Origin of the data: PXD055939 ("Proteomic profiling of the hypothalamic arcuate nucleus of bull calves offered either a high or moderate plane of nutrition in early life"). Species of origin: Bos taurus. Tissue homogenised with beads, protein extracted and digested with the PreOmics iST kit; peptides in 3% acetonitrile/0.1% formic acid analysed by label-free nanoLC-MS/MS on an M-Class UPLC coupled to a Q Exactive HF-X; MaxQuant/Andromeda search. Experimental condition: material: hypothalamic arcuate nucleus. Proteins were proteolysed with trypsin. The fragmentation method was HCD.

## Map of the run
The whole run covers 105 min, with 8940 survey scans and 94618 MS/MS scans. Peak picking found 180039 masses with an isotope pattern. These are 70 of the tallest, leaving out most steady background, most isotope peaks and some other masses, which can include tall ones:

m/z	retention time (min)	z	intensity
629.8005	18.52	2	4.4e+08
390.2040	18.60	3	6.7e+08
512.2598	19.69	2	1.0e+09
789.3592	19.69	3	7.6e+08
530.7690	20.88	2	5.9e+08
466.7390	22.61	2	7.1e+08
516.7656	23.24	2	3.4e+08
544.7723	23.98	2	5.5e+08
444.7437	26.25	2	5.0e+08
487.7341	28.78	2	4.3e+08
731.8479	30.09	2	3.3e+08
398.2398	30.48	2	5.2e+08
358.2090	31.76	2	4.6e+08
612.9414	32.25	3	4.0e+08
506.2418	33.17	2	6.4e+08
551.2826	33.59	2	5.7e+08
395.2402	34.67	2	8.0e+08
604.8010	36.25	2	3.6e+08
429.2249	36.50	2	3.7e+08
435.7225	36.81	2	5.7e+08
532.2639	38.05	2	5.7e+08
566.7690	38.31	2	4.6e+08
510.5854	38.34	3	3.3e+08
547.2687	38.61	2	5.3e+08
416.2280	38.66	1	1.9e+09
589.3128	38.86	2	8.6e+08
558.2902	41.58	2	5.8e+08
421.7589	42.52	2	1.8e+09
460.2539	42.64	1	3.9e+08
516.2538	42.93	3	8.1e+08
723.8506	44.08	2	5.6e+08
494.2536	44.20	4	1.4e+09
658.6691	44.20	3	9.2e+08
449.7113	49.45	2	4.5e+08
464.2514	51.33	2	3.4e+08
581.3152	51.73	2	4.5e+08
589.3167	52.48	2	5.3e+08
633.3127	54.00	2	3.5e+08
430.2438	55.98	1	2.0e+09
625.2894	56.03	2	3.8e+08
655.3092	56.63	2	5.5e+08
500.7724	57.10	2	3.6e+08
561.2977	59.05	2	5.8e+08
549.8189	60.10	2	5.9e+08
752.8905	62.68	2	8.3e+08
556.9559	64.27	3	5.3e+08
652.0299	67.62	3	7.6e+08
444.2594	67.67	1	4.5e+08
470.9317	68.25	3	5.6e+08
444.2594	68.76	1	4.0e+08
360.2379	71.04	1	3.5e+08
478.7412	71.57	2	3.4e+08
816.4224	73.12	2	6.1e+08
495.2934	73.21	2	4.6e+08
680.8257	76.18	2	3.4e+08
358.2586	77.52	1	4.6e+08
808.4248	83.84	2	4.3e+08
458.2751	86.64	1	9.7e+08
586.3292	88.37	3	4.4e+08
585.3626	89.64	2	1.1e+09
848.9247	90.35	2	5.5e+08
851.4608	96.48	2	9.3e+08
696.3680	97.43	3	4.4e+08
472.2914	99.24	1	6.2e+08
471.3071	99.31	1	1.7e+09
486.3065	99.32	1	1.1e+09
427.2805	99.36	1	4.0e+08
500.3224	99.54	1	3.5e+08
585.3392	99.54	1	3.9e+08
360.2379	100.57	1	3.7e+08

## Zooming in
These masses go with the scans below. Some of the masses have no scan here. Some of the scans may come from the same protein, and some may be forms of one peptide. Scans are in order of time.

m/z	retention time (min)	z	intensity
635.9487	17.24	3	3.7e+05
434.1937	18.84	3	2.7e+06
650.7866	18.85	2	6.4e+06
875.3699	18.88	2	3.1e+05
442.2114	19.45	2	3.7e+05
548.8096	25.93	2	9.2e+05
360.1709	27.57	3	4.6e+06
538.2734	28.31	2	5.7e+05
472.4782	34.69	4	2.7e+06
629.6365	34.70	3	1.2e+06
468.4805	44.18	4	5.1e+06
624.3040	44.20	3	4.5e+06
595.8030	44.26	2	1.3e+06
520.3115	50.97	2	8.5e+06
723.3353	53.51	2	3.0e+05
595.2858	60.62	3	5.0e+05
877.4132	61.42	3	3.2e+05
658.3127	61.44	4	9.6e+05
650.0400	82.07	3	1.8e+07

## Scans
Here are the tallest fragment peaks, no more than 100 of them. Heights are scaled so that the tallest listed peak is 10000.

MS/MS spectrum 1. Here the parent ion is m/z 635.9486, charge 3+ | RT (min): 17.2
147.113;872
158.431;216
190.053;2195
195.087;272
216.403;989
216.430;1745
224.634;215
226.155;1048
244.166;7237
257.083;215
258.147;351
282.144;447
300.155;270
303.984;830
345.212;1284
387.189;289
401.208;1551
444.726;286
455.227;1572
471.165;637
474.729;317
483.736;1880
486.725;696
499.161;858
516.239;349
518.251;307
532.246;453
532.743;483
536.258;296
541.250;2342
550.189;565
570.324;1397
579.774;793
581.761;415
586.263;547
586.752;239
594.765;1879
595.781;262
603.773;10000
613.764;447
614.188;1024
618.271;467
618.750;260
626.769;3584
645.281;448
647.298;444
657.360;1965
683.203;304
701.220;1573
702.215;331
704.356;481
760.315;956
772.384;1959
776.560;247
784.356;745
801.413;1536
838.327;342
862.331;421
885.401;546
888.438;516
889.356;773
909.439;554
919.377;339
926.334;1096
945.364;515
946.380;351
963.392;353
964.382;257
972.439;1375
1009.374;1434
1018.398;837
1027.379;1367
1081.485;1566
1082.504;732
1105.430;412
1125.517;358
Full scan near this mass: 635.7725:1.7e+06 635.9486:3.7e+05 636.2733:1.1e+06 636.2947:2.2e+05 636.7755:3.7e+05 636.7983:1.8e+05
Match: RTEEEDEESPDAQTAAK, fairly high
From: Regulator of G-protein signaling 10 (RGS10, Q2KHW7)
Explained peaks:
* 147.113 = y1
* 401.208 = y8++
* 444.726 = y9++
* 516.239 = b4
* 645.281 = b5
* 704.356 = y7
* 760.315 = b6
* 801.413 = y8
* 888.438 = y9
* 889.356 = b7
* 1018.398 = b8
* 1105.430 = b9

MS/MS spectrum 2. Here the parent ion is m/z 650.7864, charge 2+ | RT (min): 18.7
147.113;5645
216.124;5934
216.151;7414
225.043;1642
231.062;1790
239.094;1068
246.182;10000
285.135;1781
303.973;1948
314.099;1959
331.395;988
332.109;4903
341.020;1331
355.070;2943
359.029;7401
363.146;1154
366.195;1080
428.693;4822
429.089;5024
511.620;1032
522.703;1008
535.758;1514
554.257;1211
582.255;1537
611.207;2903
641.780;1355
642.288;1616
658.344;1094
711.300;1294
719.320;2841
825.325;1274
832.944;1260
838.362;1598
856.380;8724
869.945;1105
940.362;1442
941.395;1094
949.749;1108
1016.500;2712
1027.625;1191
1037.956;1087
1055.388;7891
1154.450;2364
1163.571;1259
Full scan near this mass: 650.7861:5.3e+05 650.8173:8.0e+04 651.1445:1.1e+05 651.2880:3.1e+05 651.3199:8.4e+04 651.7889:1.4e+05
Match: DDTIHENDDVK, high
From: Cytochrome b-c1 complex subunit 7 (UQCRB, P00129)
Explained peaks:
* 147.113 = y1
* 231.062 = b2
* 246.182 = y2
* 314.099 = b3-H2O
* 332.109 = b3
* 428.693 = y7++
* 535.758 = y9++
* 554.257 = a5
* 582.255 = b5
* 641.780 = precursor-H2O++
* 642.288 = precursor-H2O++ M+1
* 711.300 = b6
* 719.320 = y6
* 825.325 = b7
* 838.362 = y7-H2O
* 856.380 = y7
* 940.362 = b8
* 1055.388 = b9
* 1154.450 = b10

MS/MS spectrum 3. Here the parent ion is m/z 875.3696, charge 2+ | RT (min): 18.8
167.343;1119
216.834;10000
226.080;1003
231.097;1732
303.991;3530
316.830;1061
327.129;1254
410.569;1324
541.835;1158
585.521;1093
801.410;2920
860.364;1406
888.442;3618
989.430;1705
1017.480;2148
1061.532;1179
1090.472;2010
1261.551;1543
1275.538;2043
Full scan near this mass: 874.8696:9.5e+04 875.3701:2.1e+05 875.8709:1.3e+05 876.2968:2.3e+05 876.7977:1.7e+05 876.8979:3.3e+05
Match: TEEEDEESPDAQTAAK, fairly high
From: Regulator of G-protein signaling 10 (RGS10, Q2KHW7)
Explained peaks:
* 231.097 = b2
* 801.410 = y8
* 888.442 = y9
* 1017.480 = y10
* 1261.551 = y12

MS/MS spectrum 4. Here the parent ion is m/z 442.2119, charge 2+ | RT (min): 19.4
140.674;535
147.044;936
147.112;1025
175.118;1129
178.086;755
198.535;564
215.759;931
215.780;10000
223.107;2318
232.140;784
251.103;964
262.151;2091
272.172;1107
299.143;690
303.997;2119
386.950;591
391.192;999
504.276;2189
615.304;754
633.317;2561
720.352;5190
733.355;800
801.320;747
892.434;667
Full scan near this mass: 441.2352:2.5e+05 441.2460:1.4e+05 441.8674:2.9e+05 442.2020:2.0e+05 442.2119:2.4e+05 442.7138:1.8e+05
Match: YSEIESR, high
From: Lymphocyte antigen 75 (LY75, E1BC77)
Explained peaks:
* 175.118 = y1
* 223.107 = a2
* 251.103 = b2
* 262.151 = y2
* 391.192 = y3
* 504.276 = y4
* 615.304 = y5-H2O
* 633.317 = y5
* 720.352 = y6

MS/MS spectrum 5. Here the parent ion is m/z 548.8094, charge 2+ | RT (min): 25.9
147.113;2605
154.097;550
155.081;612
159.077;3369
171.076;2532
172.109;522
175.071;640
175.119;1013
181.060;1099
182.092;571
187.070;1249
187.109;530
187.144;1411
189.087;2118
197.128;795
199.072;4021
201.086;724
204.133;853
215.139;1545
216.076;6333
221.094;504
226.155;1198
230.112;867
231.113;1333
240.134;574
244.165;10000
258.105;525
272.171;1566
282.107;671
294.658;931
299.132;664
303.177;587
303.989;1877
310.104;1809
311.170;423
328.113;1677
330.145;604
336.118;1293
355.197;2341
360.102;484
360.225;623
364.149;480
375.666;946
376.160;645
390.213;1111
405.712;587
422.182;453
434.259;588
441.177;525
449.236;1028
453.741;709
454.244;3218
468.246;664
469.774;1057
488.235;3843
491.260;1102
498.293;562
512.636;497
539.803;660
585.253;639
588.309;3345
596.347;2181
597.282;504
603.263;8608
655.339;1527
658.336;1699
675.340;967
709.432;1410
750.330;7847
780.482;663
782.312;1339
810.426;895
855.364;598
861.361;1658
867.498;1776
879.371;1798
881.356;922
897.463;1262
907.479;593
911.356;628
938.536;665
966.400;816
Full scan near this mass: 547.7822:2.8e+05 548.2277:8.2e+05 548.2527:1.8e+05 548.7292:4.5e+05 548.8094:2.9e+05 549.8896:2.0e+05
Match: TGASALHVAAAK, fairly high
From: Protein phosphatase 1 regulatory subunit (PPP1R12C, A0A3Q1LWP2)
Explained peaks:
* 147.113 = y1
* 159.077 = b2
* 230.112 = b3
* 299.132 = b4-H2O
* 360.225 = y4
* 434.259 = y9++
* 469.774 = y10++
* 498.293 = y11++
* 539.803 = precursor-H2O++
* 596.347 = y6
* 709.432 = y7
* 780.482 = y8
* 867.498 = y9
* 938.536 = y10

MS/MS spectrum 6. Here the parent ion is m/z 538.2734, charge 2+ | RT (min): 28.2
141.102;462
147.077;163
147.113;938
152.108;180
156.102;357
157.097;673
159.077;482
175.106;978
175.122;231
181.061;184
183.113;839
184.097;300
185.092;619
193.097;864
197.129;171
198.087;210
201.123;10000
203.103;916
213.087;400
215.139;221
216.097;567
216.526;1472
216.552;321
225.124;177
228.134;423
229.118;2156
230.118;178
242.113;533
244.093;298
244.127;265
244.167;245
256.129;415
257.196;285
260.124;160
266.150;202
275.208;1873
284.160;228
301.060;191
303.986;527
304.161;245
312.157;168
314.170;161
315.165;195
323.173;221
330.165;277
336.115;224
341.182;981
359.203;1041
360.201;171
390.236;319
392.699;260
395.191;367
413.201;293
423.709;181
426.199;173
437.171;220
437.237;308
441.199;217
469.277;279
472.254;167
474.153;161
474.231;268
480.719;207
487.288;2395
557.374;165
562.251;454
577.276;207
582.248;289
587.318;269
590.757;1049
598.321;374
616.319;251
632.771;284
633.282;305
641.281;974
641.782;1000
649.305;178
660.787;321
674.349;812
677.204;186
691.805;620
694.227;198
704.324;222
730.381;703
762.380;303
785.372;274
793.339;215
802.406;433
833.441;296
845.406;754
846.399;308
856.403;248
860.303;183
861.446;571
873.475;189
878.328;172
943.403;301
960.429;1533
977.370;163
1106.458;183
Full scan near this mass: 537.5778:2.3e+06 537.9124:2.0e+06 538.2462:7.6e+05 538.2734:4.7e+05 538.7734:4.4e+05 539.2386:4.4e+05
Match: SSVQSLDPSR, fairly high
From: Protein phosphatase 1 regulatory subunit (PPP1R12C, A0A3Q1LWP2)
Explained peaks:
* 147.077 = a2
* 175.122 = y1
* 256.129 = b3-H2O
* 359.203 = y3
* 392.699 = y7-H2O++
* 474.231 = y4
* 587.318 = y5
* 674.349 = y6
* 785.372 = y7-NH3
* 802.406 = y7
Looks chimeric with: DLTTGYDDNEPDKK/3 at m/z 537.58, with y1 147.113, b2 229.118, y2 275.208, b3 330.165, y3 390.236, y4 487.288, y7 845.406, y8 960.429

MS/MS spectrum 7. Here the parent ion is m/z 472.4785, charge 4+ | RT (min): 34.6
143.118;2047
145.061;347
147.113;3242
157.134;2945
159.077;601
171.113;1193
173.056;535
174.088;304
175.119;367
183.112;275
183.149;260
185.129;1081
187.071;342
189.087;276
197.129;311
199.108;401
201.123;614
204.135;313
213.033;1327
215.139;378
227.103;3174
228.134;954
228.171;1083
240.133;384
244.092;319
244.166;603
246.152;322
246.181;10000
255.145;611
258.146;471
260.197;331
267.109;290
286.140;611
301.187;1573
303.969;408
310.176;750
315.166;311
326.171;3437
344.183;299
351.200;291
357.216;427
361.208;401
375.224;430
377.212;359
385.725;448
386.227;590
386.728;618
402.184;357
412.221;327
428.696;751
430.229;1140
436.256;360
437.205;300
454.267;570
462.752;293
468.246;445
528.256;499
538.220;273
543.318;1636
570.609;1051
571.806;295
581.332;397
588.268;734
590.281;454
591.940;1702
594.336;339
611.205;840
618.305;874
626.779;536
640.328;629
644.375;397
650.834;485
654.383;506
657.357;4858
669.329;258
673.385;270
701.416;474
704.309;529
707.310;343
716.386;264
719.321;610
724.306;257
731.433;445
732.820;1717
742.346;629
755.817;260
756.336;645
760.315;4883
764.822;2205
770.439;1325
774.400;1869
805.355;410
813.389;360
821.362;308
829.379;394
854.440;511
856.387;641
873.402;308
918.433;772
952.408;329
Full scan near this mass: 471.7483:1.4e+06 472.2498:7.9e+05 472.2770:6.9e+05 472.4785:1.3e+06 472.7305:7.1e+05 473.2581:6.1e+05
Against scan 2, the neutral mass is about 586.33 Da heavier. Recurring here: scan 2's y1, y2, y6, y7 and y7++. Moved by the same mass: scan 2's b3 to 918.433 (b8 here).
Match: LGLM(ox)RDDTIHENDDVK, high
From: Cytochrome b-c1 complex subunit 7 (UQCRB, P00129)
Explained peaks:
* 143.118 = a2
* 147.113 = y1
* 171.113 = b2
* 228.171 = y2-H2O
* 246.181 = y2
* 344.183 = y3-NH3
* 361.208 = y3
* 428.696 = y7++
* 590.281 = y5
* 591.940 = y15+++
* 719.321 = y6
* 821.362 = b14++
* 854.440 = b8-CH4SO
* 856.387 = y7
* 918.433 = b8
Looks chimeric with: GDINIEGPK/2 at m/z 471.75, with b2 173.056, y2 244.166, b3 286.140, y3 301.187, y4 430.229, y5 543.318, y6 657.357, y7 770.439

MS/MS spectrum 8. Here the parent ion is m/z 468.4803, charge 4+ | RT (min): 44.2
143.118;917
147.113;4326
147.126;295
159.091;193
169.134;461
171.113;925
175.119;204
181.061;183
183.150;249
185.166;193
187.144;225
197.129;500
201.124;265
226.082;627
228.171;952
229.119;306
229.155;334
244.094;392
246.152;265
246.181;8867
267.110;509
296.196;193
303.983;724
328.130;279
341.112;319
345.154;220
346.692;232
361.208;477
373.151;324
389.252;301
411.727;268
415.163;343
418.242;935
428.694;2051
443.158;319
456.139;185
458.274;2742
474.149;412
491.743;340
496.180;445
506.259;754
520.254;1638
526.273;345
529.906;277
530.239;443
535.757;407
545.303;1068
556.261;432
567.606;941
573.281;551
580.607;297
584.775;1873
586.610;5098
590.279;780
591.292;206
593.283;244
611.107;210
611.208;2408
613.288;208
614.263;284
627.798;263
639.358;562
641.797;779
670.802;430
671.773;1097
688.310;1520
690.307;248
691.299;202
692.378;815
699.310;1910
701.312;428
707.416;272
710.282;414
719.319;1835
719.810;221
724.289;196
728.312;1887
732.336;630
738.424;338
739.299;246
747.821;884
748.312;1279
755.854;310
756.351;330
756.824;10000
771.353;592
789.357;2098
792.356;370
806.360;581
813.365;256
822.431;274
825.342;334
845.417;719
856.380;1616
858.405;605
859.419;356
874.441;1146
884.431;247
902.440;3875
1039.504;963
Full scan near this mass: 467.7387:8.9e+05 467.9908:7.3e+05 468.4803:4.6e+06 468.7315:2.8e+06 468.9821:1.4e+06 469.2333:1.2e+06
Relative to scan 7, this peptide measures about 15.99 Da lighter. Recurring here: that scan's b2, y1, y2, y3, y5, y6, y7 and y7++. Moved by the same mass, divided by the ion's charge: scan 7's b8 to 902.440, b14++ to 813.365, y15+++ to 586.610.
Match: LGLMRDDTIHENDDVK, high
From: Cytochrome b-c1 complex subunit 7 (UQCRB, P00129)
Explained peaks:
* 143.118 = a2
* 147.113 = y1
* 171.113 = b2
* 228.171 = y2-H2O
* 229.155 = y2-NH3
* 246.181 = y2
* 361.208 = y3
* 428.694 = y7++
* 474.149 = internal ENDD
* 496.180 = internal HEND
* 529.906 = y13+++
* 530.239 = y13+++ M+1
* 535.757 = y9++
* 567.606 = y14+++
* 586.610 = y15+++
* 590.279 = y5
* 701.312 = y6-H2O
* 719.319 = y6
* 755.854 = b13++
* 756.351 = b13++ M+1
* 813.365 = b14++
* 856.380 = y7
* 874.441 = a8
* 884.431 = b8-H2O
* 902.440 = b8

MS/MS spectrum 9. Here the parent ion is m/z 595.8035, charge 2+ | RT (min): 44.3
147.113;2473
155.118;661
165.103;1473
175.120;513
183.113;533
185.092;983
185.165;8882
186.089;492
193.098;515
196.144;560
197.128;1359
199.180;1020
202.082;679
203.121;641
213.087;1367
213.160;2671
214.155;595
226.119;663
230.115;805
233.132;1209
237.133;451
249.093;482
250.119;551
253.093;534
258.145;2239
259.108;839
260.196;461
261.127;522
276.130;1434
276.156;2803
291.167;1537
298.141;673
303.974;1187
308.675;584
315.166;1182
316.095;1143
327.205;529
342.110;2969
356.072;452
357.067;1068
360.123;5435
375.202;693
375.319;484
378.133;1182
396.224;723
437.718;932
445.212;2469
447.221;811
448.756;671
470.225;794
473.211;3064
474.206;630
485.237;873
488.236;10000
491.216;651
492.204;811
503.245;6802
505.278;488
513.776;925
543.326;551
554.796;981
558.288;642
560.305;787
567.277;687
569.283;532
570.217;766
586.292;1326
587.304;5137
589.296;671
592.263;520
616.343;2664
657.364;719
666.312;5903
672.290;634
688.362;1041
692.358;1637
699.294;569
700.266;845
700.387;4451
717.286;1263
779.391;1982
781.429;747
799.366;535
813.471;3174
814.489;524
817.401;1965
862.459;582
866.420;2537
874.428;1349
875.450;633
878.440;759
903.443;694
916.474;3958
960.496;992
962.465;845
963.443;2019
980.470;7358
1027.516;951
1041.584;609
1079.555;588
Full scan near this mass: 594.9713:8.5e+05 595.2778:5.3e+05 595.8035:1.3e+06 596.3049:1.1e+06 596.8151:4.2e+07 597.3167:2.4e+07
Match: ETM(ox)IIVPDEK, high
From: Mimecan (OGN, P19879)
Explained peaks:
* 147.113 = y1
* 213.087 = b2-H2O
* 258.145 = y2-H2O
* 276.156 = y2
* 360.123 = b3-H2O
* 378.133 = b3
* 470.225 = y4-H2O
* 473.211 = b4-H2O
* 488.236 = y4
* 491.216 = b4
* 586.292 = b5-H2O
* 587.304 = y5
* 700.387 = y6
* 813.471 = y7
* 960.496 = y8

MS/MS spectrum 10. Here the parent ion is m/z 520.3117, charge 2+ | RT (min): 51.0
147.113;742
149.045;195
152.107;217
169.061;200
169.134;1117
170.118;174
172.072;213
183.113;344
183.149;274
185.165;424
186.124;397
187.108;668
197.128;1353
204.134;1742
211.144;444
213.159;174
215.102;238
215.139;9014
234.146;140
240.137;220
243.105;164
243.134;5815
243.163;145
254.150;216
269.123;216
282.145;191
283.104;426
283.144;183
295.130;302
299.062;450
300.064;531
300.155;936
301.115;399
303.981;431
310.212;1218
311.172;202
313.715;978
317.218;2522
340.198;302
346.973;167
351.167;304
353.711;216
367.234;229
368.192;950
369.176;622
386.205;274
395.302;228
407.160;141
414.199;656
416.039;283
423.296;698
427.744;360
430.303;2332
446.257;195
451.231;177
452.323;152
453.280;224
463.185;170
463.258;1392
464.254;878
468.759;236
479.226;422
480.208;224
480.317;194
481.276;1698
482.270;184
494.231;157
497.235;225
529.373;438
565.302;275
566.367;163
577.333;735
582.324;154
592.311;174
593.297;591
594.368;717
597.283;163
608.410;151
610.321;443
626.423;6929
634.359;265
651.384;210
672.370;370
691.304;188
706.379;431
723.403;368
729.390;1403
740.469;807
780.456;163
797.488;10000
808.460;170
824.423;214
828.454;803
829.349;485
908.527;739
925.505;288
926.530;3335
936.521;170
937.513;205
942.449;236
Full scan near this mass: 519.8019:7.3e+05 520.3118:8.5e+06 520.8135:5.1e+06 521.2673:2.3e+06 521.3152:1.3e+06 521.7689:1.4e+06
Match: LEGNPVILGK, high
From: Mimecan (OGN, P19879)
Explained peaks:
* 147.113 = y1
* 169.134 = internal PV-CO
* 172.072 = internal GN
* 185.165 = internal VI-CO
* 186.124 = y2-H2O
* 187.108 = y2-NH3
* 197.128 = internal PV
* 204.134 = y2
* 213.159 = internal VI
* 215.139 = a2
* 243.134 = b2
* 269.123 = internal GNP
* 282.145 = b3-H2O
* 283.104 = internal EGN-H2O
* 300.155 = b3
* 301.115 = internal EGN
* 311.172 = internal NPV
* 313.715 = y6++
* 317.218 = y3
* 368.192 = internal GNPV
* 386.205 = a4
* 414.199 = b4
* 423.296 = internal PVIL
* 430.303 = y4
* 480.317 = internal PVILG
* 529.373 = y5
* 582.324 = a6
* 592.311 = b6-H2O
* 593.297 = b6-NH3
* 610.321 = b6
* 626.423 = y6
* 706.379 = b7-NH3
* 723.403 = b7
* 740.469 = y7
* 780.456 = y8-NH3
* 797.488 = y8
* 908.527 = y9-H2O
* 926.530 = y9
Looks chimeric with: IPVGPETLGR/2 at m/z 519.80, with b2 211.144, b3 310.212, b4 367.234, y6 672.370, y7 729.390, y8 828.454, y9 925.505

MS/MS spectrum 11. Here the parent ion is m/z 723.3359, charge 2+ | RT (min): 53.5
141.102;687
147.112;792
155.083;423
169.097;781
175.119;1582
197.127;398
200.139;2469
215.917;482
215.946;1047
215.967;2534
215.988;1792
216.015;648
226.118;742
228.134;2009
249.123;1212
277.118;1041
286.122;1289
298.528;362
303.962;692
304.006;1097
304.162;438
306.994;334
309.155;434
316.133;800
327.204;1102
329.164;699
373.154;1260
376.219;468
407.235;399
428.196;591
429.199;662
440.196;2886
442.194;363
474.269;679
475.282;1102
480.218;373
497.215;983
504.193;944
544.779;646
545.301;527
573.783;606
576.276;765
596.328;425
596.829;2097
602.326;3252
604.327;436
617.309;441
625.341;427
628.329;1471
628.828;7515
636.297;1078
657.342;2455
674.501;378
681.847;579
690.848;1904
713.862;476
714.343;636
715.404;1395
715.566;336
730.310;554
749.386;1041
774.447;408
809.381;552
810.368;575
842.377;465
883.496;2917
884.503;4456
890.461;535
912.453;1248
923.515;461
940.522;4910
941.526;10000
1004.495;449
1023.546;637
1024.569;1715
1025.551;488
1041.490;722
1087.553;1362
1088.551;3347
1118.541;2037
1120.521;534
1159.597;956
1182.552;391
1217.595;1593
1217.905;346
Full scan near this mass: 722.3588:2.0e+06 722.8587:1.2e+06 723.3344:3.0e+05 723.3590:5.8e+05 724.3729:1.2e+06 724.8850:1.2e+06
Match: FEQEYLNDM(ox)IK, fairly high
From: Lymphocyte antigen 75 (LY75, E1BC77)
Explained peaks:
* 147.112 = y1
* 249.123 = a2
* 277.118 = b2
* 407.235 = y3
* 576.276 = y9-H2O++
* 636.297 = y5
* 714.343 = precursor-H2O++
* 749.386 = y6
* 810.368 = b6
* 912.453 = y7
* 1041.490 = y8
Looks chimeric with: MGPAM(ox)GPALGAGIER/2 at m/z 722.36, with y1 175.119, b3 286.122, y2 304.162, y4 474.269, b5 504.193, y5 545.301, y6 602.326, y9 883.496, y10 940.522, y11 1087.553

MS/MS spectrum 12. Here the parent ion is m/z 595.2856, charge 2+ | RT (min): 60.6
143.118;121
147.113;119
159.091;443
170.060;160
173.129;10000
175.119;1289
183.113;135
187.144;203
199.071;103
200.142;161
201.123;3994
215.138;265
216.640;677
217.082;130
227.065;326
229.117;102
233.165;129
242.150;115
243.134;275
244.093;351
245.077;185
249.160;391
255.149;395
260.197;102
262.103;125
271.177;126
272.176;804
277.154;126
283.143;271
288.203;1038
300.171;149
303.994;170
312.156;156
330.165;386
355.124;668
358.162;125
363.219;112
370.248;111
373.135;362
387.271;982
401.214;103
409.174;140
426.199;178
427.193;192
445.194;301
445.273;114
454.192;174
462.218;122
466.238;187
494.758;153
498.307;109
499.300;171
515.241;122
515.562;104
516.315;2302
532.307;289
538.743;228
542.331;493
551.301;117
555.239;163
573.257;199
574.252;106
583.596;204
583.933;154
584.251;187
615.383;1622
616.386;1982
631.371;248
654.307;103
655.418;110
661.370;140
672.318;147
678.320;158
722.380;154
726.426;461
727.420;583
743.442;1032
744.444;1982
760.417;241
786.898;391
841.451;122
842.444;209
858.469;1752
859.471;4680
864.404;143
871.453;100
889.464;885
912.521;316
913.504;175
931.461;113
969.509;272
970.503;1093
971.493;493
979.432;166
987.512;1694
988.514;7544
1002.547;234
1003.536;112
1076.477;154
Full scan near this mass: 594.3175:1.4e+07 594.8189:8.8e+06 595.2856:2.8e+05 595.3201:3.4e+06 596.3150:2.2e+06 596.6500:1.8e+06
Match: IPDWYNPER, fairly high
From: Lymphocyte antigen 75 (LY75, E1BC77)
Explained peaks:
* 159.091 = immonium W
* 175.119 = y1
* 401.214 = y3
* 538.743 = y8++
* 678.320 = y5
* 864.404 = y6
* 979.432 = y7
* 1076.477 = y8
Looks chimeric with: SLEDQVEVLR/2 at m/z 594.32, with b2 201.123, y2 288.203, b3 330.165, y3 387.271, b4 445.194, y4 516.315, y5 615.383, b6 672.318, y6 743.442, y7 858.469, y8 987.512

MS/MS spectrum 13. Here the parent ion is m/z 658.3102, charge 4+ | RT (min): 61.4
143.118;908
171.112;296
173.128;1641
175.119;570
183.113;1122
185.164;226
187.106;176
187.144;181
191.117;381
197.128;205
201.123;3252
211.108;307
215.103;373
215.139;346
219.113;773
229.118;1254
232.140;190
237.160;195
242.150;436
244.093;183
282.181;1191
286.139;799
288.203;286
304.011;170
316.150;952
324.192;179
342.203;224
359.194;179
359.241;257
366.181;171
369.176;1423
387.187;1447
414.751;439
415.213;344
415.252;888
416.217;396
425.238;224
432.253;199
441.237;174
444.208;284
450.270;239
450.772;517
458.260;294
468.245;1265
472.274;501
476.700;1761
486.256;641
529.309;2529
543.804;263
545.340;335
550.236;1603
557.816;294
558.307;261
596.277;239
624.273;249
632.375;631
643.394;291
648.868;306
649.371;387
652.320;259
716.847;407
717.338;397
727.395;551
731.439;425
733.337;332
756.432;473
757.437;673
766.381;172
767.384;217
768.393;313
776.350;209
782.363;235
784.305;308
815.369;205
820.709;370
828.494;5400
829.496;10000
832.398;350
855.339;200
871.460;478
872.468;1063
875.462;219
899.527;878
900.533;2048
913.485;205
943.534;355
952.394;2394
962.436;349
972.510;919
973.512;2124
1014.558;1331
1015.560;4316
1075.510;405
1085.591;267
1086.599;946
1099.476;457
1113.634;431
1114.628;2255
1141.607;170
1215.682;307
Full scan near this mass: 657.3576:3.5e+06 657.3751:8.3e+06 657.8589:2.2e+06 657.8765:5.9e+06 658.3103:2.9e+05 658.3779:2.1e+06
Match: GIDSEGHAANFVETEQIVHYNGSR, fairly high
From: Phosphatidylinositol-3-phosphatase SAC1 (SACM1L, A6QL88)
Explained peaks:
* 143.118 = a2
* 171.112 = b2
* 175.119 = y1
* 286.139 = b3
* 550.236 = b11++
* 596.277 = y5
* 652.320 = y11++
* 716.847 = y12++
* 733.337 = y6
* 766.381 = y13++
* 782.363 = y21+++
* 815.369 = y7-NH3
* 820.709 = y22+++
* 832.398 = y7
* 1099.476 = b11
Looks chimeric with: VTVDAPVSSVALR/2 at m/z 657.37, with b2 201.123, y2 288.203, y3 359.241, b5 486.256, y5 545.340, y6 632.375, y7 731.439, y8 828.494, y9 899.527, y10 1014.558

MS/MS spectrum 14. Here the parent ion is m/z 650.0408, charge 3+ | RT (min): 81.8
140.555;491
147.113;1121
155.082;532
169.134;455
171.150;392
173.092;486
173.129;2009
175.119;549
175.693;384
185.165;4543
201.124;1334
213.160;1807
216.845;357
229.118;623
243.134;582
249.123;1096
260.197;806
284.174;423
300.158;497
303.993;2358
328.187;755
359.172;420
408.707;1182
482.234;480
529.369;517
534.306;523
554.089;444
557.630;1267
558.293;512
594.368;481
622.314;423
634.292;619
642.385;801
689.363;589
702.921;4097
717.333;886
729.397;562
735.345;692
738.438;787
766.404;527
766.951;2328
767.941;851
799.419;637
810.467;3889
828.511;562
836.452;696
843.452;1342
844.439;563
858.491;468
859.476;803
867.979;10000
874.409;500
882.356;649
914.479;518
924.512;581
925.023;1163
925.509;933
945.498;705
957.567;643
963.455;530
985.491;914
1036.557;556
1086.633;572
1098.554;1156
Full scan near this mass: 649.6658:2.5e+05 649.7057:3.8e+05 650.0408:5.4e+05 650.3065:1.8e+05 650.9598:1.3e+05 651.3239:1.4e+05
Match: no confident match

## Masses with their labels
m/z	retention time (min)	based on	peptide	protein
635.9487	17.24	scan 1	RTEEEDEESPDAQTAAK	RGS10
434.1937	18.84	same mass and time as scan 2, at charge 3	DDTIHENDDVK	UQCRB
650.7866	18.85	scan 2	DDTIHENDDVK	UQCRB
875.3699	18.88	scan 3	TEEEDEESPDAQTAAK	RGS10
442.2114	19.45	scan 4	YSEIESR	LY75
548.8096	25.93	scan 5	TGASALHVAAAK	PPP1R12C
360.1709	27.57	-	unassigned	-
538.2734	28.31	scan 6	SSVQSLDPSR	PPP1R12C
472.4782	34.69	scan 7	LGLM(ox)RDDTIHENDDVK	UQCRB
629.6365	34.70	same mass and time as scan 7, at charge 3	LGLM(ox)RDDTIHENDDVK	UQCRB
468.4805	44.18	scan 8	LGLMRDDTIHENDDVK	UQCRB
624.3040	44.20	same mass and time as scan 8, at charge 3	LGLMRDDTIHENDDVK	UQCRB
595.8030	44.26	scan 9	ETM(ox)IIVPDEK	OGN
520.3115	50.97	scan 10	LEGNPVILGK	OGN
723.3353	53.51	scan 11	FEQEYLNDM(ox)IK	LY75
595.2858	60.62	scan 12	IPDWYNPER	LY75
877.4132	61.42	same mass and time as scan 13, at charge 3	GIDSEGHAANFVETEQIVHYNGSR	SACM1L
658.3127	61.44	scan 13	GIDSEGHAANFVETEQIVHYNGSR	SACM1L
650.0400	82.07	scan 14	unassigned	-

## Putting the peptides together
- Scans 1 and 3: 2 peptides of Regulator of G-protein signaling 10 (RGS10, Q2KHW7). These scans cover residues 157-173 of its 181 residues.
- Scans 2, 7 and 8: 2 peptides of Cytochrome b-c1 complex subunit 7 (UQCRB, P00129). These scans cover residues 30-45 of its 111 residues.
- Scans 4, 11 and 12: 3 peptides of Lymphocyte antigen 75 (LY75, E1BC77). These scans cover residues 537-547, 801-809 and 1093-1099 of its 1732 residues.
- Scans 5 and 6: 2 peptides of Protein phosphatase 1 regulatory subunit (PPP1R12C, A0A3Q1LWP2). These scans cover residues 226-237 and 584-593 of its 782 residues.
- Scans 9 and 10: 2 peptides of Mimecan (OGN, P19879). These scans cover residues 61-70 and 273-282 of its 299 residues.